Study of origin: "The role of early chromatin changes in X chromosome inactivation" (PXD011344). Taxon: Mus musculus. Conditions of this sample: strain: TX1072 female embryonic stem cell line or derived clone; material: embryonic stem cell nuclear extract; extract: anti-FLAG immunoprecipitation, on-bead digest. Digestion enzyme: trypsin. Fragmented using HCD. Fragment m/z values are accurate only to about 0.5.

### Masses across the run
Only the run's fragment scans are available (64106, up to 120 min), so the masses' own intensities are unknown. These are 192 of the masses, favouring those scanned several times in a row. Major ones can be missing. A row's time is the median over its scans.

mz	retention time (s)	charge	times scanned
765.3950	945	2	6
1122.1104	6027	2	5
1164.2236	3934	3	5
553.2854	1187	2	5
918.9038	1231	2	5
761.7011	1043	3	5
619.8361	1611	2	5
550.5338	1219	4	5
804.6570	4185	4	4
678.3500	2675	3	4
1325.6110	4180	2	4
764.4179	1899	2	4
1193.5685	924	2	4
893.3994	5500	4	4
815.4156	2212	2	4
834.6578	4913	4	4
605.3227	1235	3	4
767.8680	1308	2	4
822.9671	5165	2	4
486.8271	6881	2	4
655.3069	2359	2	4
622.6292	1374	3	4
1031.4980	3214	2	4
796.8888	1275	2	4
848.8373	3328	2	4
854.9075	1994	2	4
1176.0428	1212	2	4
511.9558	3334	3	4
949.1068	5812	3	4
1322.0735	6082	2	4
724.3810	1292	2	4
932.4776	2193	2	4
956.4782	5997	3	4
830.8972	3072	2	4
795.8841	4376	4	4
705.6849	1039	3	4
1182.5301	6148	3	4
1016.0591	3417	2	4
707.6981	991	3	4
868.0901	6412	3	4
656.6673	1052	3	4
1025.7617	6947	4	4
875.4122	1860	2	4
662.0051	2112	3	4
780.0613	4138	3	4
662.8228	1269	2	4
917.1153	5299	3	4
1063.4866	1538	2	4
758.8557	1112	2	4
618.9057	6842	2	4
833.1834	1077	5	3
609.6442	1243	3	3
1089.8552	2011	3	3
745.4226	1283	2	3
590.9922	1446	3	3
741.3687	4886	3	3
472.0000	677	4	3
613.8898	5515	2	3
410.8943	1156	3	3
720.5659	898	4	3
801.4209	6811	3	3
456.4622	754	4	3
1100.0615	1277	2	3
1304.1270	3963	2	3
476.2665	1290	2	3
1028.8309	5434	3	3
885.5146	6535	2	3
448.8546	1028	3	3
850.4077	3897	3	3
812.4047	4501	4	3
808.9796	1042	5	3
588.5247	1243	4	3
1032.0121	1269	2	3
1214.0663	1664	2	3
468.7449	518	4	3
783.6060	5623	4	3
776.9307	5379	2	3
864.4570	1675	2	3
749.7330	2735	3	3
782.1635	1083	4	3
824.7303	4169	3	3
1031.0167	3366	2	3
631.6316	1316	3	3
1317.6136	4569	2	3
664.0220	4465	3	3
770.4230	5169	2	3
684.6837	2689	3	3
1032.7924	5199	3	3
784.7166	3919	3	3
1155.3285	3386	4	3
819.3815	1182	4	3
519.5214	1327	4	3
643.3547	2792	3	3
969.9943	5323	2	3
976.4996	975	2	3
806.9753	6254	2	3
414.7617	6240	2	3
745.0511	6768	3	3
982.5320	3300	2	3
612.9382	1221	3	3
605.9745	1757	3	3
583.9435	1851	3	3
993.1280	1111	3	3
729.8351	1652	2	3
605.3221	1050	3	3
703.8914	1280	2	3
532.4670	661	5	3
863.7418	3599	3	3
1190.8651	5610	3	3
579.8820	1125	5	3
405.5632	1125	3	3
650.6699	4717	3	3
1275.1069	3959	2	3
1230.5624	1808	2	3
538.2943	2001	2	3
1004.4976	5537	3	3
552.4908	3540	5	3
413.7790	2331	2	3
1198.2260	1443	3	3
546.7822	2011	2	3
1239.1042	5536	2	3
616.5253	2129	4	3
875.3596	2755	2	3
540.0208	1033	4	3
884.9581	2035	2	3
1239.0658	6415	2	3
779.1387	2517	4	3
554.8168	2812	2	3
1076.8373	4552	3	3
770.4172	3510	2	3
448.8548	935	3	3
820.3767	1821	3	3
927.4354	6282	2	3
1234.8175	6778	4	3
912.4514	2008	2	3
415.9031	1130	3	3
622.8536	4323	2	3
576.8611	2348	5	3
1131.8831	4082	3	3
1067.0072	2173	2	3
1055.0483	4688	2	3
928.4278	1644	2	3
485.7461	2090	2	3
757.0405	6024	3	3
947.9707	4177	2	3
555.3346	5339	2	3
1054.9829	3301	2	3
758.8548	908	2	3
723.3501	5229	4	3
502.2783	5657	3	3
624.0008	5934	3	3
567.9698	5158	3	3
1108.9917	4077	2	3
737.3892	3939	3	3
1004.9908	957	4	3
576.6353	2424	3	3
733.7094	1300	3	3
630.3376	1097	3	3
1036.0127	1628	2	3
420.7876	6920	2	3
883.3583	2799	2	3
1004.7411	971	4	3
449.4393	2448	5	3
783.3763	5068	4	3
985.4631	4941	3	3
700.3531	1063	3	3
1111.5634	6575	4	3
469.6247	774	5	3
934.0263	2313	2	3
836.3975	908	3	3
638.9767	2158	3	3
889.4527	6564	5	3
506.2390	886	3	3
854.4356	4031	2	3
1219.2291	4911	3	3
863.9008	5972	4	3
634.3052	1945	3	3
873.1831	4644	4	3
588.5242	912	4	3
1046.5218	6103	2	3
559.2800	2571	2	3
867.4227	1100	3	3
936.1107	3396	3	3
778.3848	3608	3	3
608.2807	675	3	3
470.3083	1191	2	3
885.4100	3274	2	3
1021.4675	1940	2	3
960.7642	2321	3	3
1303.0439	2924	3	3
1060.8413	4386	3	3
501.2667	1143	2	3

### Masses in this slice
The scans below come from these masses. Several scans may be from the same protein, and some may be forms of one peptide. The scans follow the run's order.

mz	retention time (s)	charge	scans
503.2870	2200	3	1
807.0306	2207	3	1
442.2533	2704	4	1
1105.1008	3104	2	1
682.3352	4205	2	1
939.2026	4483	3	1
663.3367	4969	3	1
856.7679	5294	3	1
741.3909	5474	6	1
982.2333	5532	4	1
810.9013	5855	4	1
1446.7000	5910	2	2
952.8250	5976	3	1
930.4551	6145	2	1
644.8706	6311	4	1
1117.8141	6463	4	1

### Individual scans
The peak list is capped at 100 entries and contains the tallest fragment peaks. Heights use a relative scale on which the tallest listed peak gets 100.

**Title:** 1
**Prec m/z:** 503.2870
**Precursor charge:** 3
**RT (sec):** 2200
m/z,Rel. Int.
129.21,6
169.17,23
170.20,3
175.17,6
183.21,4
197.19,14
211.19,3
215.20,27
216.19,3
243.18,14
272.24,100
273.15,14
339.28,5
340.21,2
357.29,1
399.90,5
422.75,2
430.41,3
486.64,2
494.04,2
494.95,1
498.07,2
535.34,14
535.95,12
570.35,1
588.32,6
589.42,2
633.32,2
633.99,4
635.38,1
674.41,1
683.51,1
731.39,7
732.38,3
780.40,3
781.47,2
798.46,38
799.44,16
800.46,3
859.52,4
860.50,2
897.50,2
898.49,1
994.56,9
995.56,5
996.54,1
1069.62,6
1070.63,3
Ions assigned:
- y1, 175.17
- a2, 215.20
- b2, 243.18
- y2, 272.24
- y8^2, 430.41
- y10^2, 535.34
- y12^2, 633.32
- y6, 674.41
- y7, 731.39
- y7 iso1, 732.38
- y8, 859.52
- y8 iso1, 860.50
- y10, 1069.62
- y10 iso1, 1070.63
Candidate: LEPVPLKGSSLDPR
Certainty: high
Protein: Protein flightless-1 homolog (Flii, Q9JJ28)

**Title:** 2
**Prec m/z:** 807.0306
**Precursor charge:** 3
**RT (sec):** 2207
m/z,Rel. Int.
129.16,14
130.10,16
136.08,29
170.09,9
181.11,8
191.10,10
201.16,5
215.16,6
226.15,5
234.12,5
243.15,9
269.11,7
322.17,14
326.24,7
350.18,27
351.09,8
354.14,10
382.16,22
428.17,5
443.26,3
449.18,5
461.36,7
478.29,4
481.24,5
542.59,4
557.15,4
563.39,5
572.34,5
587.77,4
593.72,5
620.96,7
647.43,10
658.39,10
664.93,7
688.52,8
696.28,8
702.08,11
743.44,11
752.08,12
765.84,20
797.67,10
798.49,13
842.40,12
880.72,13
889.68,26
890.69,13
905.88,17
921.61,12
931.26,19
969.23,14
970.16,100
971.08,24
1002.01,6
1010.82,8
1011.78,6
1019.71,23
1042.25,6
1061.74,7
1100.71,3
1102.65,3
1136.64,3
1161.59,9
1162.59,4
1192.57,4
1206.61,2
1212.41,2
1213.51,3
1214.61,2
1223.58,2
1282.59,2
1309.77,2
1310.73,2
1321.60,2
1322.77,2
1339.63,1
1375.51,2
Ions assigned:
- y1-H2O, 129.16
- y1-NH3, 130.10
- imm Y, 136.08
- a2, 354.14
- b2, 382.16
- y4-H2O, 443.26
- y4, 461.36
- b3, 481.24
- b11^2, 743.44
- b12-H2O^2 or y13-H2O^2, 798.49
- y15^2, 921.61
- y16^2, 970.16
- y17-H2O^2 or y17-NH3^2, 1010.82
- y17^2, 1019.71
- y10, 1192.57
- y11, 1321.60
- y11 iso1, 1322.77
Candidate: YW(+31.99)VPVEYEEEEKTEDKEGK
Certainty: low
Protein: Protein flightless-1 homolog (Flii, Q9JJ28), if the peptide is right

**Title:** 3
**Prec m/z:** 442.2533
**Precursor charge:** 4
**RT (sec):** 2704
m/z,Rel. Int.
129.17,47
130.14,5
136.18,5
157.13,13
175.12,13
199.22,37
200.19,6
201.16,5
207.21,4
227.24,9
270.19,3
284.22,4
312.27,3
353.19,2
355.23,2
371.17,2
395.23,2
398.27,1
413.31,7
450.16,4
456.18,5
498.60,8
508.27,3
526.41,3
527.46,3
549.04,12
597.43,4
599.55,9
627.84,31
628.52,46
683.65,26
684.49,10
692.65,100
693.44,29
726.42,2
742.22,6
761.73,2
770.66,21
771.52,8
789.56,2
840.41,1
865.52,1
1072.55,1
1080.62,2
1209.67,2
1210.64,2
Ions assigned:
- y1-H2O, 157.13
- y1, 175.12
- a2, 199.22
- y3^2, 207.21
- b2, 227.24
- b3, 284.22
- y2, 312.27
- y3, 413.31
- y8^2, 498.60
- y4, 526.41
- y9^2, 549.04
- y5, 597.43
- y10^2, 599.55
- y11^2, 627.84
- y12-H2O^2, 683.65
- y12^2, 692.65
- y6, 726.42
- y13^2, 742.22
- y14^2, 770.66
Candidate: LLGVEGTTLREALTHR
Certainty: high
Protein: Unconventional myosin-Ic (Myo1c, Q9WTI7)

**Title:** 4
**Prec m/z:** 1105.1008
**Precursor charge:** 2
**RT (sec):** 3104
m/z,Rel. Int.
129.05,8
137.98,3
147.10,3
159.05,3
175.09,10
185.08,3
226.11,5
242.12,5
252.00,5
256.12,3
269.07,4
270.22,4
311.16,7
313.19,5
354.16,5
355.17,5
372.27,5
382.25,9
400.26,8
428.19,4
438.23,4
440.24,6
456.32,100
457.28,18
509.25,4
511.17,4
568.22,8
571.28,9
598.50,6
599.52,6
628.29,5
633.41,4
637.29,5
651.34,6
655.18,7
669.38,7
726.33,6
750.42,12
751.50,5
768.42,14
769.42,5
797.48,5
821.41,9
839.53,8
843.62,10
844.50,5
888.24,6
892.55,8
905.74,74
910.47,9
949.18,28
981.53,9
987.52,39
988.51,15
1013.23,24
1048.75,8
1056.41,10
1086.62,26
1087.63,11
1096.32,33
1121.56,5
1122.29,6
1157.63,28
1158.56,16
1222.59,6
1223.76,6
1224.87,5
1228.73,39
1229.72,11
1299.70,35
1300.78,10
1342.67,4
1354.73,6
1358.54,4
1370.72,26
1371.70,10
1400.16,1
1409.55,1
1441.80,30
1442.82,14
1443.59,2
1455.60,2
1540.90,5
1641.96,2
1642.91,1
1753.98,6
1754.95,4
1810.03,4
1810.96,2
Ions assigned:
- y1, 175.09
- b2, 185.08
- b3, 242.12
- b4, 313.19
- a5, 372.27
- b5-H2O, 382.25
- b5, 400.26
- y4-H2O, 438.23
- y4, 456.32
- y4 iso1, 457.28
- b7, 568.22
- y5, 571.28
- b8-H2O, 651.34
- b8, 669.38
- b9-H2O, 750.42
- b9-H2O iso1, 751.50
- b9, 768.42
- b10-H2O, 821.41
- b10, 839.53
- y8, 843.62
- y8 iso1, 844.50
- b11-H2O, 892.55
- y20^2, 905.74
- b11, 910.47
- y21^2, 949.18
- b12, 981.53
- y10, 987.52
- y10 iso1, 988.51
- y23^2, 1013.23
- y24^2, 1048.75
- y11, 1086.62
- y11 iso1, 1087.63
- prec-H2O^2, 1096.32
- y12, 1157.63
- y12 iso1, 1158.56
- b15, 1222.59
- y13, 1228.73
- y13 iso1, 1229.72
- y14, 1299.70
- y14 iso1, 1300.78
- y15, 1370.72
- y15 iso1, 1371.70
- y16, 1441.80
- y16 iso1, 1442.82
- y17, 1540.90
- y18, 1641.96
- y18 iso1, 1642.91
- b21, 1753.98
- b21 iso1, 1754.95
- y20, 1810.03
- y20 iso1, 1810.96
Candidate: LAGASPATVAAAAAVGSGSKDPLAR
Certainty: high
Protein: Protein flightless-1 homolog (Flii, Q9JJ28)

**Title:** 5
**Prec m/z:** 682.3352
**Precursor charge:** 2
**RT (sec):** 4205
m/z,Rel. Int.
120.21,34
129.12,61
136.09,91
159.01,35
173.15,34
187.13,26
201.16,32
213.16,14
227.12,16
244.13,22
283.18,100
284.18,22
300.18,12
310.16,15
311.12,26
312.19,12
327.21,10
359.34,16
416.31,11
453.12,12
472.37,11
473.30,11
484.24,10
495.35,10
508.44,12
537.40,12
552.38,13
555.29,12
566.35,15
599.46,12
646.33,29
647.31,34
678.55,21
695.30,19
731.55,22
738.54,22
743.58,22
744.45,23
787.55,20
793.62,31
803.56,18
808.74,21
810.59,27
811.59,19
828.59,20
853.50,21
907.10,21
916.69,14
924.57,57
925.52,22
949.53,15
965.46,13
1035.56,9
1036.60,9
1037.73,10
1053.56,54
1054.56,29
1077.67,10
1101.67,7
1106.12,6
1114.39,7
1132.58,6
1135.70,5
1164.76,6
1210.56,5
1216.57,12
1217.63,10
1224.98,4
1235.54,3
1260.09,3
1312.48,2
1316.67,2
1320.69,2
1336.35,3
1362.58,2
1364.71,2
Ions assigned:
- y1-H2O, 129.12
- imm Y, 136.09
- a2, 283.18
- b2, 311.12
- y3, 359.34
- y4, 472.37
- y6, 738.54
- y7, 853.50
- y8, 924.57
- y8 iso1, 925.52
- y9-H2O, 1035.56
- y9-NH3, 1036.60
- y9, 1053.56
- y9 iso1, 1054.56
- y10, 1216.57
Candidate: FYEADCYIVLK
Certainty: high
Protein: Protein flightless-1 homolog (Flii, Q9JJ28)

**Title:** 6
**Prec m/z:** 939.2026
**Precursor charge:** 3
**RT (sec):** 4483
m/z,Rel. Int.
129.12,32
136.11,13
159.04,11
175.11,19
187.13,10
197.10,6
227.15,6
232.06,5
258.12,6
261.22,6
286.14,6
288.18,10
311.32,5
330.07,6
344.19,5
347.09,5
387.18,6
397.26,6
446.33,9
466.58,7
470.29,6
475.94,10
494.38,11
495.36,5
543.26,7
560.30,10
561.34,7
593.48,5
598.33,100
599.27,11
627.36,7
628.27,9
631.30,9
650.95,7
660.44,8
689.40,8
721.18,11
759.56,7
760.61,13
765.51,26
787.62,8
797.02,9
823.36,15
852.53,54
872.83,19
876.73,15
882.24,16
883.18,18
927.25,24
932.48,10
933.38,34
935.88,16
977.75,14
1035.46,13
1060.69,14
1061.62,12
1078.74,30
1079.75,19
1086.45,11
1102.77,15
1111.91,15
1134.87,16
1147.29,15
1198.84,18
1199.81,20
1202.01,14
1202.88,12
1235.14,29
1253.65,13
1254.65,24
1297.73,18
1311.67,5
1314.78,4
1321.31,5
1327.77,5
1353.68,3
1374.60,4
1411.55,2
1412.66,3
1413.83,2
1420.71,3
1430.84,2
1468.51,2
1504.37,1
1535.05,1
Ions assigned: no assignments
Candidate: none found

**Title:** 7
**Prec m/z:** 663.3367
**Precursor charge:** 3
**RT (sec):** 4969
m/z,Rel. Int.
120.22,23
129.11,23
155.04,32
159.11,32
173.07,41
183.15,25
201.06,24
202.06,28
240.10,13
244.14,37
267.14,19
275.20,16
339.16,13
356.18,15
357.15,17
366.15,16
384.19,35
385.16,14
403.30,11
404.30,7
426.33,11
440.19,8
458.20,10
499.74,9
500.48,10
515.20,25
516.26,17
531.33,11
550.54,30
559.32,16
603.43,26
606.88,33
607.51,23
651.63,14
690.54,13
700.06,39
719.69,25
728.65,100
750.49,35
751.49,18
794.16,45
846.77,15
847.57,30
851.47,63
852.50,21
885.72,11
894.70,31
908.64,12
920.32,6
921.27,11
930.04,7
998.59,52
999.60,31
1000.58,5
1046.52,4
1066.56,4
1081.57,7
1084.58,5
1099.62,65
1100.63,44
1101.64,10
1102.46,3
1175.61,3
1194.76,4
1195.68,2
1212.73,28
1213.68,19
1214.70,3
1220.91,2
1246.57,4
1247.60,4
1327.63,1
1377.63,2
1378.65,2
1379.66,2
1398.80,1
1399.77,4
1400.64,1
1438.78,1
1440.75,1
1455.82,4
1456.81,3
Ions assigned:
- imm F, 120.22
- y1-H2O, 129.11
- imm W, 159.11
- a2, 173.07
- b2-H2O, 183.15
- b2, 201.06
- b5^2, 267.14
- y2, 275.20
- b4-H2O, 384.19
- y3, 403.30
- y7^2, 426.33
- y8^2, 499.74
- b5-H2O, 515.20
- y9^2, 550.54
- y5, 603.43
- y10^2, 606.88
- y11^2, 700.06
- y12^2, 728.65
- y6, 750.49
- y6 iso1, 751.49
- y13^2, 794.16
- y7, 851.47
- y7 iso1, 852.50
- y15-H2O^2, 885.72
- y15^2, 894.70
- b16^2 or y16-H2O^2, 921.27
- y16^2, 930.04
- y8, 998.59
- y8 iso1, 999.60
- y9-H2O, 1081.57
- y9, 1099.62
- y9 iso1, 1100.63
- y10-H2O, 1194.76
- y10, 1212.73
- y10 iso1, 1213.68
- y11, 1398.80
- y12, 1455.82
- y12 iso1, 1456.81
Candidate: EASNMGWLTFTFSLQKK
Certainty: high
Protein: Protein flightless-1 homolog (Flii, Q9JJ28)

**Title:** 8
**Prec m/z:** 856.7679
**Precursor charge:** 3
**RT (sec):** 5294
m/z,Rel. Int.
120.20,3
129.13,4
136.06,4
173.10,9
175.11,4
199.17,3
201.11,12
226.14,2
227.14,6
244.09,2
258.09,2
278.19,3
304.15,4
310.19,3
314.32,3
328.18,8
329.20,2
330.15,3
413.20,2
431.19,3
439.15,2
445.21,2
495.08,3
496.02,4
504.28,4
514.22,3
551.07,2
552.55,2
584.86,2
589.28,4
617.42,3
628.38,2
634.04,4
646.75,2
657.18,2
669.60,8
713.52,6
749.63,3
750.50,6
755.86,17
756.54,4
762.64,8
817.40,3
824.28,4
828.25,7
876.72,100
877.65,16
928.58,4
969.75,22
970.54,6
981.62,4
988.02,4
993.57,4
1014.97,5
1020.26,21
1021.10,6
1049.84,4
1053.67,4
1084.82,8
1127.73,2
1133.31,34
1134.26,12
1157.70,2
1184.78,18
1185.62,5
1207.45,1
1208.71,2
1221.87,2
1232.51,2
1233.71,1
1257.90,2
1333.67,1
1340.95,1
Ions assigned:
- a2, 173.10
- y1, 175.11
- b2, 201.11
- b3, 304.15
- y12^2, 634.04
- y13^2, 669.60
- y7, 713.52
- y20^3, 755.86
- y14^2, 762.64
- b7, 817.40
- y16^2, 876.72
- b16^2, 928.58
- y17^2, 969.75
- y18^2, 1020.26
- y10, 1053.67
- y19^2, 1084.82
- y20^2, 1133.31
- y21^2, 1184.78
Candidate: SLCPETWPMWAGRPQDGVAVLVR
Certainty: high
Protein: Unconventional myosin-Ic (Myo1c, Q9WTI7)

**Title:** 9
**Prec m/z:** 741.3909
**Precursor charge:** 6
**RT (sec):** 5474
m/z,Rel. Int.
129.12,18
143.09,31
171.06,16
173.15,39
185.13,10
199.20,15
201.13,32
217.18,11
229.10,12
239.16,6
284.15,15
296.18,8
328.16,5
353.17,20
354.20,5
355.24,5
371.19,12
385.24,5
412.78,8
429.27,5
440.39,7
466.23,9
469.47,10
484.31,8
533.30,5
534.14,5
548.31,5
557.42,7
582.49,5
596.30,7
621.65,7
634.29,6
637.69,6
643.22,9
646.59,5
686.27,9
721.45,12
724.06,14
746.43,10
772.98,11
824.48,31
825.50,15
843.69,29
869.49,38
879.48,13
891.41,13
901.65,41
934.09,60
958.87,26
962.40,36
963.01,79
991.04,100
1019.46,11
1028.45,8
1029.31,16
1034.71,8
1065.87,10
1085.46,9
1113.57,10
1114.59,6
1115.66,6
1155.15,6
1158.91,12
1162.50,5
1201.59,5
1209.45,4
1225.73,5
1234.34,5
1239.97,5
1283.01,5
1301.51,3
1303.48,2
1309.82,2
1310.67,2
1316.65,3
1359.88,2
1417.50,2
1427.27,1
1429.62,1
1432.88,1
Ions assigned:
- y1-H2O, 129.12
- a2, 143.09
- b2, 171.06
- y2 or b3, 284.15
- b4-H2O, 353.17
- b4-H2O iso1, 354.20
- b4, 371.19
- y3, 385.24
- y7^2, 440.39
- b5-H2O, 466.23
- b5, 484.31
- y9^2, 557.42
- y12^2, 721.45
- y19^3, 772.98
- y14^2, 843.69
- y7, 879.48
- b26^3, 963.01
- y9, 1113.57
- y9 iso1, 1114.59
Candidate: GIISILDEECLRPGEATDLTFLEKLEDTVKPHPHFLTHK isolated at M+1
Certainty: high
Protein: Unconventional myosin-Ic (Myo1c, Q9WTI7)

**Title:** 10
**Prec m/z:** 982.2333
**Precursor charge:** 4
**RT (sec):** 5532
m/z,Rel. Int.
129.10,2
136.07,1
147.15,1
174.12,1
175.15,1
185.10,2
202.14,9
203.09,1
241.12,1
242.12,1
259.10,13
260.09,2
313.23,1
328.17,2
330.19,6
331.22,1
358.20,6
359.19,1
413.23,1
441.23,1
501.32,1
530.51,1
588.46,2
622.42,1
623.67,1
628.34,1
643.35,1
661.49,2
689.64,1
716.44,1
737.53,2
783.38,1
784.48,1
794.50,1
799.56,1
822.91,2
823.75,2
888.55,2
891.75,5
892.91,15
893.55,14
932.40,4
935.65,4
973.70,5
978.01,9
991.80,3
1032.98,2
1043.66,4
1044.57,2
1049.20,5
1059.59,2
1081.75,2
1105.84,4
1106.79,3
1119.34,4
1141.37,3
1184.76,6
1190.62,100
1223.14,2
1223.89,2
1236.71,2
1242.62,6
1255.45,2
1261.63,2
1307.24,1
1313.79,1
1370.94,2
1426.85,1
Ions assigned:
- y1-H2O, 129.10
- b2, 202.14
- b3, 259.10
- a4, 330.19
- b4, 358.20
- b4 iso1, 359.19
- y14^2, 823.75
- y16^2, 935.65
- prec-H2O^4, 978.01
- y27^3, 1043.66
- y9, 1059.59
- b21^2, 1141.37
- y31^3, 1190.62
- y33^3, 1242.62
- y24^2, 1370.94
Candidate: NSGVPDDIFKLDDLSVLDLSHN(+0.98)QLTECPRELENAK
Certainty: low
Competing matches: NSGVPDDIFKLDDLSVLDLSHNQ(+0.98)LTECPRELENAK (very low); NSGVPDDIFKLDDLSVLDLSHNQLTECPRELEN(+0.98)AK (very low)
These differ only in where the modification sits.
Protein: Protein flightless-1 homolog (Flii, Q9JJ28), if the peptide is right

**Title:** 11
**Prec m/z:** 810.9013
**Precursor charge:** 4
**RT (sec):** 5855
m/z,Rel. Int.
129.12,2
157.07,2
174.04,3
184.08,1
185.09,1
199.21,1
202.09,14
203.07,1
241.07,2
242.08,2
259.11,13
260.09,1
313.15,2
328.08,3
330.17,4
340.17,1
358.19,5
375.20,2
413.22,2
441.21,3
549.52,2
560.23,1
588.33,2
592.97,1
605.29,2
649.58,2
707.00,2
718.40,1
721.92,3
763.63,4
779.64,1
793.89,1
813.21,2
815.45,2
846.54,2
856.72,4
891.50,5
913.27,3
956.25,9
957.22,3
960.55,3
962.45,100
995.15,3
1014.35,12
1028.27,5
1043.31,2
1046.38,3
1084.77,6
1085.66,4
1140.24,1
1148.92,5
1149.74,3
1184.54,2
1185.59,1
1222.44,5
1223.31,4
Ions assigned:
- a2, 174.04
- b2, 202.09
- b3-H2O, 241.07
- b3, 259.11
- a4, 330.17
- y9^2, 549.52
- y11^2, 649.58
- y12^2, 707.00
- y13^2, 763.63
- y14^2, 813.21
- y15^2, 856.72
- y8, 960.55
- y18^2, 1028.27
- y19^2, 1084.77
- y20^2, 1148.92
- y21^2, 1222.44
Candidate: NSGVPDDIFKLDDLSVLDLSHNQLTECPR
Certainty: high
Protein: Protein flightless-1 homolog (Flii, Q9JJ28)

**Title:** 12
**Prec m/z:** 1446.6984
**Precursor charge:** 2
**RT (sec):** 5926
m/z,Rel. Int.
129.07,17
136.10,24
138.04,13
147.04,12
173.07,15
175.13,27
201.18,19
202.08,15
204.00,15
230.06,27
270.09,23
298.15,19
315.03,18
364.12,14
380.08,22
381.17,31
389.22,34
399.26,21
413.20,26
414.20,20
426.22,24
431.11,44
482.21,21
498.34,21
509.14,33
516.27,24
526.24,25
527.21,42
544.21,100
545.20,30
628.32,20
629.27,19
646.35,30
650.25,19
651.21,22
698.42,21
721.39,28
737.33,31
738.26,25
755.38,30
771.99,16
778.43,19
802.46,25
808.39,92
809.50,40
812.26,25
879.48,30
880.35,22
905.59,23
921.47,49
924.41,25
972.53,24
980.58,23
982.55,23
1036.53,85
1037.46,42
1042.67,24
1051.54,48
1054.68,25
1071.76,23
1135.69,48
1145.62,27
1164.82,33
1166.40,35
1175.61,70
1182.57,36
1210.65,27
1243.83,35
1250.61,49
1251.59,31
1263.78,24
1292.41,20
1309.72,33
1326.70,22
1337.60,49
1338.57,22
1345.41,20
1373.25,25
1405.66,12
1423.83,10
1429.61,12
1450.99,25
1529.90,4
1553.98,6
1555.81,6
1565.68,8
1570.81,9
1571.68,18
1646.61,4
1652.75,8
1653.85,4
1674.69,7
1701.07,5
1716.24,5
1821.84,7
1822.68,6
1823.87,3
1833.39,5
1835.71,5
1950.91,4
Ions assigned:
- y1, 175.13
- b2, 230.06
- y3, 389.22
- b4-H2O, 413.20
- b4, 431.11
- a5, 516.27
- b5-H2O, 526.24
- b5-NH3, 527.21
- b5, 544.21
- b5 iso1, 545.20
- y6, 721.39
- y7, 808.39
- y7 iso1, 809.50
- y8, 921.47
- b9-H2O, 924.41
- y9, 1036.53
- y9 iso1, 1037.46
- y10, 1135.69
- y11, 1250.61
- y11 iso1, 1251.59
- y12, 1337.60
- y12 iso1, 1338.57
- b15, 1555.81
- y17, 1821.84
- y17 iso1, 1822.68
- y18, 1950.91
Candidate: TQSNLPTSLEGLSNLSDVDLSCNDLTR
Certainty: high
Protein: Protein flightless-1 homolog (Flii, Q9JJ28)

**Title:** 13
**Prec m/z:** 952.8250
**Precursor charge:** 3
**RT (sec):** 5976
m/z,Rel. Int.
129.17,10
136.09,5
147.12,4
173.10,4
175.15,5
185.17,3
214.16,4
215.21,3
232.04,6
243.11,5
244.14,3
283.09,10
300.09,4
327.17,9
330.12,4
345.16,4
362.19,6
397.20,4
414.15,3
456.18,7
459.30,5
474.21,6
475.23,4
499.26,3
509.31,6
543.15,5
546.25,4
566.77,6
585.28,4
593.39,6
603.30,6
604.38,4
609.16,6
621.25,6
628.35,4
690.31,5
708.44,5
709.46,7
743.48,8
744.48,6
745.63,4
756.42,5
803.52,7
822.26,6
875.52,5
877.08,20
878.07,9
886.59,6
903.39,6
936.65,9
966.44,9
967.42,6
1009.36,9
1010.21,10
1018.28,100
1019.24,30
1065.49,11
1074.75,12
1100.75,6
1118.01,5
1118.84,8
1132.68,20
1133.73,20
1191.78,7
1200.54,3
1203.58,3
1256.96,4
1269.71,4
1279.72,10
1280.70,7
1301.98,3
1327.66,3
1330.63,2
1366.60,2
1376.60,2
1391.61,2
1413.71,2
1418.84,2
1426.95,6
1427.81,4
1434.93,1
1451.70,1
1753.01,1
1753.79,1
Ions assigned:
- y1-H2O, 129.17
- y1, 147.12
- b3-H2O, 214.16
- b3, 232.04
- b4-H2O, 327.17
- b4, 345.16
- y3, 362.19
- b5-H2O, 456.18
- b5, 474.21
- b6-H2O, 603.30
- b6, 621.25
- b7-H2O, 690.31
- b7, 708.44
- y6, 709.46
- y15^2, 877.08
- y8, 936.65
- y18-H2O^2 or y18-NH3^2, 1009.36
- y18^2, 1018.28
- y19^2, 1074.75
- y10, 1132.68
- b12, 1200.54
- y11, 1279.72
- y11 iso1, 1280.70
- y12, 1426.95
- y12 iso1, 1427.81
- y15, 1753.01
Candidate: SGSLEFSIPGQPNDFFPVQVSFISKK isolated at M+1
Certainty: fairly high
Protein: Coatomer subunit delta (Arcn1, Q5XJY5)

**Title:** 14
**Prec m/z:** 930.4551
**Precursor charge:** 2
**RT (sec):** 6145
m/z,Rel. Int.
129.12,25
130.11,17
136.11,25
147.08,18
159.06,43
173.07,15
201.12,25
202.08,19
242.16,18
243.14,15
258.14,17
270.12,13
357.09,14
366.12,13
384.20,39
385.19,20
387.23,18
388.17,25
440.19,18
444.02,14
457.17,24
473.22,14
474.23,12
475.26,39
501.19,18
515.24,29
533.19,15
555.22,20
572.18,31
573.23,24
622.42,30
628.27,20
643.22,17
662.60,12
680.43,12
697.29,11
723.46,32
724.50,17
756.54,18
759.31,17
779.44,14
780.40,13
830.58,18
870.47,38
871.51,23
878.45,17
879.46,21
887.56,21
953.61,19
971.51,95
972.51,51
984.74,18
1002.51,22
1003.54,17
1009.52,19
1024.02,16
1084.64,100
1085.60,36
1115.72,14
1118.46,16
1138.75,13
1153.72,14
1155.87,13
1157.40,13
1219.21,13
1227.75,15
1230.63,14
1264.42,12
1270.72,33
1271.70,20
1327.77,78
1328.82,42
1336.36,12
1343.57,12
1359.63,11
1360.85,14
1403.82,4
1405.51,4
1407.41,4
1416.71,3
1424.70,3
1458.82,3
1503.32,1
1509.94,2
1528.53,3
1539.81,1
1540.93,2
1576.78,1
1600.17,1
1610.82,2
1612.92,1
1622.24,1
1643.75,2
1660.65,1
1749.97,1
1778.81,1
Against scan 7, the neutral mass is about 128.09 Da lighter. Shared peaks include scan 7's b2. Moved by the same mass: scan 7's y2 to 147.08 (y1 here), y5 to 475.26 (y4 here), y6 to 622.42 (y5 here), y7 to 723.46 (y6 here), y8 to 870.47 (y7 here).
Ions assigned:
- y1-H2O, 129.12
- y1, 147.08
- imm W, 159.06
- a2, 173.07
- b2, 201.12
- y2-NH3, 258.14
- b3-H2O, 270.12
- b4-H2O, 384.20
- y3, 388.17
- y4, 475.26
- b5-H2O, 515.24
- b5, 533.19
- b6-H2O, 572.18
- y5, 622.42
- y6, 723.46
- y6 iso1, 724.50
- b7-NH3, 759.31
- y14^2, 830.58
- y7, 870.47
- y7 iso1, 871.51
- y8, 971.51
- y8 iso1, 972.51
- y9, 1084.64
- y9 iso1, 1085.60
- y10, 1270.72
- y10 iso1, 1271.70
- y11, 1327.77
- y11 iso1, 1328.82
- y12, 1458.82
Candidate: EASNMGWLTFTFSLQK
Certainty: high
Protein: Protein flightless-1 homolog (Flii, Q9JJ28)

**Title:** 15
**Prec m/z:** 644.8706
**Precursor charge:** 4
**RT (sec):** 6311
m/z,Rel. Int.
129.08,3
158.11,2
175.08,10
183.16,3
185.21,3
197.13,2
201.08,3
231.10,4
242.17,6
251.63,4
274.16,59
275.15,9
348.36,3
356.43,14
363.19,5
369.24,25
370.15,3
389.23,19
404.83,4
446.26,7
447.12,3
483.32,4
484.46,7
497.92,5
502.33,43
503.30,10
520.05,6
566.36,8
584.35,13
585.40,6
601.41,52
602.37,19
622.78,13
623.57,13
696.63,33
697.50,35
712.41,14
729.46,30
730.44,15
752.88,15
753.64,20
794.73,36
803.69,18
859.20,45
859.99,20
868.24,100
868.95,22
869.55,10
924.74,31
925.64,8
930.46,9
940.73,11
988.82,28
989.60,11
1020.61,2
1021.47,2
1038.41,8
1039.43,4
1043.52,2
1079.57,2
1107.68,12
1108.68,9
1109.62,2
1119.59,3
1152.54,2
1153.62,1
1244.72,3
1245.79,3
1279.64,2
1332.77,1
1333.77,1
Ions assigned:
- y1-NH3, 158.11
- y1, 175.08
- b4^2, 242.17
- y4^2, 251.63
- y2, 274.16
- y3, 389.23
- b4, 483.32
- b9^2, 497.92
- y4, 502.33
- y4 iso1, 503.30
- b5-H2O, 566.36
- b5, 584.35
- b5 iso1, 585.40
- y5, 601.41
- y5 iso1, 602.37
- b11^2, 622.78
- b12^2, 696.63
- b6, 697.50
- y6-NH3, 712.41
- y6, 729.46
- y6 iso1, 730.44
- b13^2, 752.88
- b14-H2O^2, 794.73
- b14^2, 803.69
- b15-H2O^2, 859.20
- b15^2, 868.24
- b16^2, 924.74
- y16^2, 940.73
- b17^2, 988.82
- b10, 1107.68
- b10 iso1, 1108.68
- b11, 1244.72
- b11 iso1, 1245.79
- y11, 1332.77
- y11 iso1, 1333.77
Candidate: NRLVTLPEAIHFLTEIQVLDVR
Certainty: high
Protein: Protein flightless-1 homolog (Flii, Q9JJ28)

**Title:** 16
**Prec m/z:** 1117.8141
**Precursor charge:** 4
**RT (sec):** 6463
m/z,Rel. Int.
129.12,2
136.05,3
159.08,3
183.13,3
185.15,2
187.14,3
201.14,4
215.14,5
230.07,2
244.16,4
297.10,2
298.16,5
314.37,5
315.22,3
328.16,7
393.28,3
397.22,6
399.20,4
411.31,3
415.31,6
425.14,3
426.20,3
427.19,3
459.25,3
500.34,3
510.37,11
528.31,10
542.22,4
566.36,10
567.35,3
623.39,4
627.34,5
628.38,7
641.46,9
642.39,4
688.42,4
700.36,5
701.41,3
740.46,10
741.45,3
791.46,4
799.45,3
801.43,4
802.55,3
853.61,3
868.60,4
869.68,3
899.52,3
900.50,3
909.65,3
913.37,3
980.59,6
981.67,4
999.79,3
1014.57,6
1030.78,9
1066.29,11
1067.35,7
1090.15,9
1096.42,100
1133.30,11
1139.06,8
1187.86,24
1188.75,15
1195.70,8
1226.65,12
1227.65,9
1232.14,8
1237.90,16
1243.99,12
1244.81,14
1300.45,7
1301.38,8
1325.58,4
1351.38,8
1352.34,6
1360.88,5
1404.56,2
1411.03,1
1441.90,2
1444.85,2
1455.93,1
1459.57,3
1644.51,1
Ions assigned:
- y1-H2O, 129.12
- imm W, 159.08
- b2-H2O, 183.13
- b2, 201.14
- y2, 244.16
- b4-H2O, 397.22
- b4, 415.31
- a5, 500.34
- b5-H2O, 510.37
- b5, 528.31
- y5, 566.36
- y5 iso1, 567.35
- b6-H2O, 623.39
- b6, 641.46
- b6 iso1, 642.39
- b7, 740.46
- b7 iso1, 741.45
- b8, 868.60
- y7, 899.52
- y15^2, 909.65
- y8, 1014.57
- y18^2, 1066.29
- y30-H2O^3 or y30-NH3^3, 1133.30
- y21^2, 1187.86
- y10, 1226.65
- y10 iso1, 1227.65
- y22^2, 1243.99
- b35^3, 1301.38
- y24^2, 1351.38
Candidate: AEITLLVQGQEPPGFWDVLGGEPSEIKNHVPDDFWPPQPK isolated at M+1
Certainty: medium
Competing matches: AEITLLVQGQEPPGFWDVLGGEPSEIKN(+0.98)HVPDDFWPPQPK (very low)
Deamidation and a 13C precursor both add about 1 Da.
Protein: Protein flightless-1 homolog (Flii, Q9JJ28)

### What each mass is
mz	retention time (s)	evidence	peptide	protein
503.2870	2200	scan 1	LEPVPLKGSSLDPR	Flii
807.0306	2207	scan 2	YW(+31.99)VPVEYEEEEKTEDKEGK (only a guess)	Flii, if the peptide is right
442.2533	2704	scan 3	LLGVEGTTLREALTHR	Myo1c
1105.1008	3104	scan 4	LAGASPATVAAAAAVGSGSKDPLAR	Flii
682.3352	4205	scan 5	FYEADCYIVLK	Flii
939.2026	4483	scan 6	unknown	-
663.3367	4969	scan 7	EASNMGWLTFTFSLQKK	Flii
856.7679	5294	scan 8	SLCPETWPMWAGRPQDGVAVLVR	Myo1c
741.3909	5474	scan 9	GIISILDEECLRPGEATDLTFLEKLEDTVKPHPHFLTHK isolated at M+1	Myo1c
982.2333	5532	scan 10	NSGVPDDIFKLDDLSVLDLSHN(+0.98)QLTECPRELENAK (only a guess)	Flii, if the peptide is right
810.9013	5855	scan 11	NSGVPDDIFKLDDLSVLDLSHNQLTECPR	Flii
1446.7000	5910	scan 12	TQSNLPTSLEGLSNLSDVDLSCNDLTR	Flii
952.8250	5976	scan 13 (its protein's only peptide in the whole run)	SGSLEFSIPGQPNDFFPVQVSFISKK isolated at M+1	Arcn1 (rests on one peptide)
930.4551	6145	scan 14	EASNMGWLTFTFSLQK	Flii
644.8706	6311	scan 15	NRLVTLPEAIHFLTEIQVLDVR	Flii
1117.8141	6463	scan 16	AEITLLVQGQEPPGFWDVLGGEPSEIKNHVPDDFWPPQPK isolated at M+1 (uncertain)	Flii

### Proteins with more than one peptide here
- Scans 1, 4, 5, 7, 11, 12, 14, 15 and 16: 9 peptides of Protein flightless-1 homolog (Flii, Q9JJ28). These scans cover residues 93-121, 211-237, 350-371, 402-426, 522-532, 632-645, 688-727 and 993-1009 of its 1271 residues. Scans 2 and 10 may belong here too.
- Scans 3, 8 and 9: 3 peptides of Unconventional myosin-Ic (Myo1c, Q9WTI7). These scans cover residues 341-356, 489-527 and 677-699 of its 1063 residues.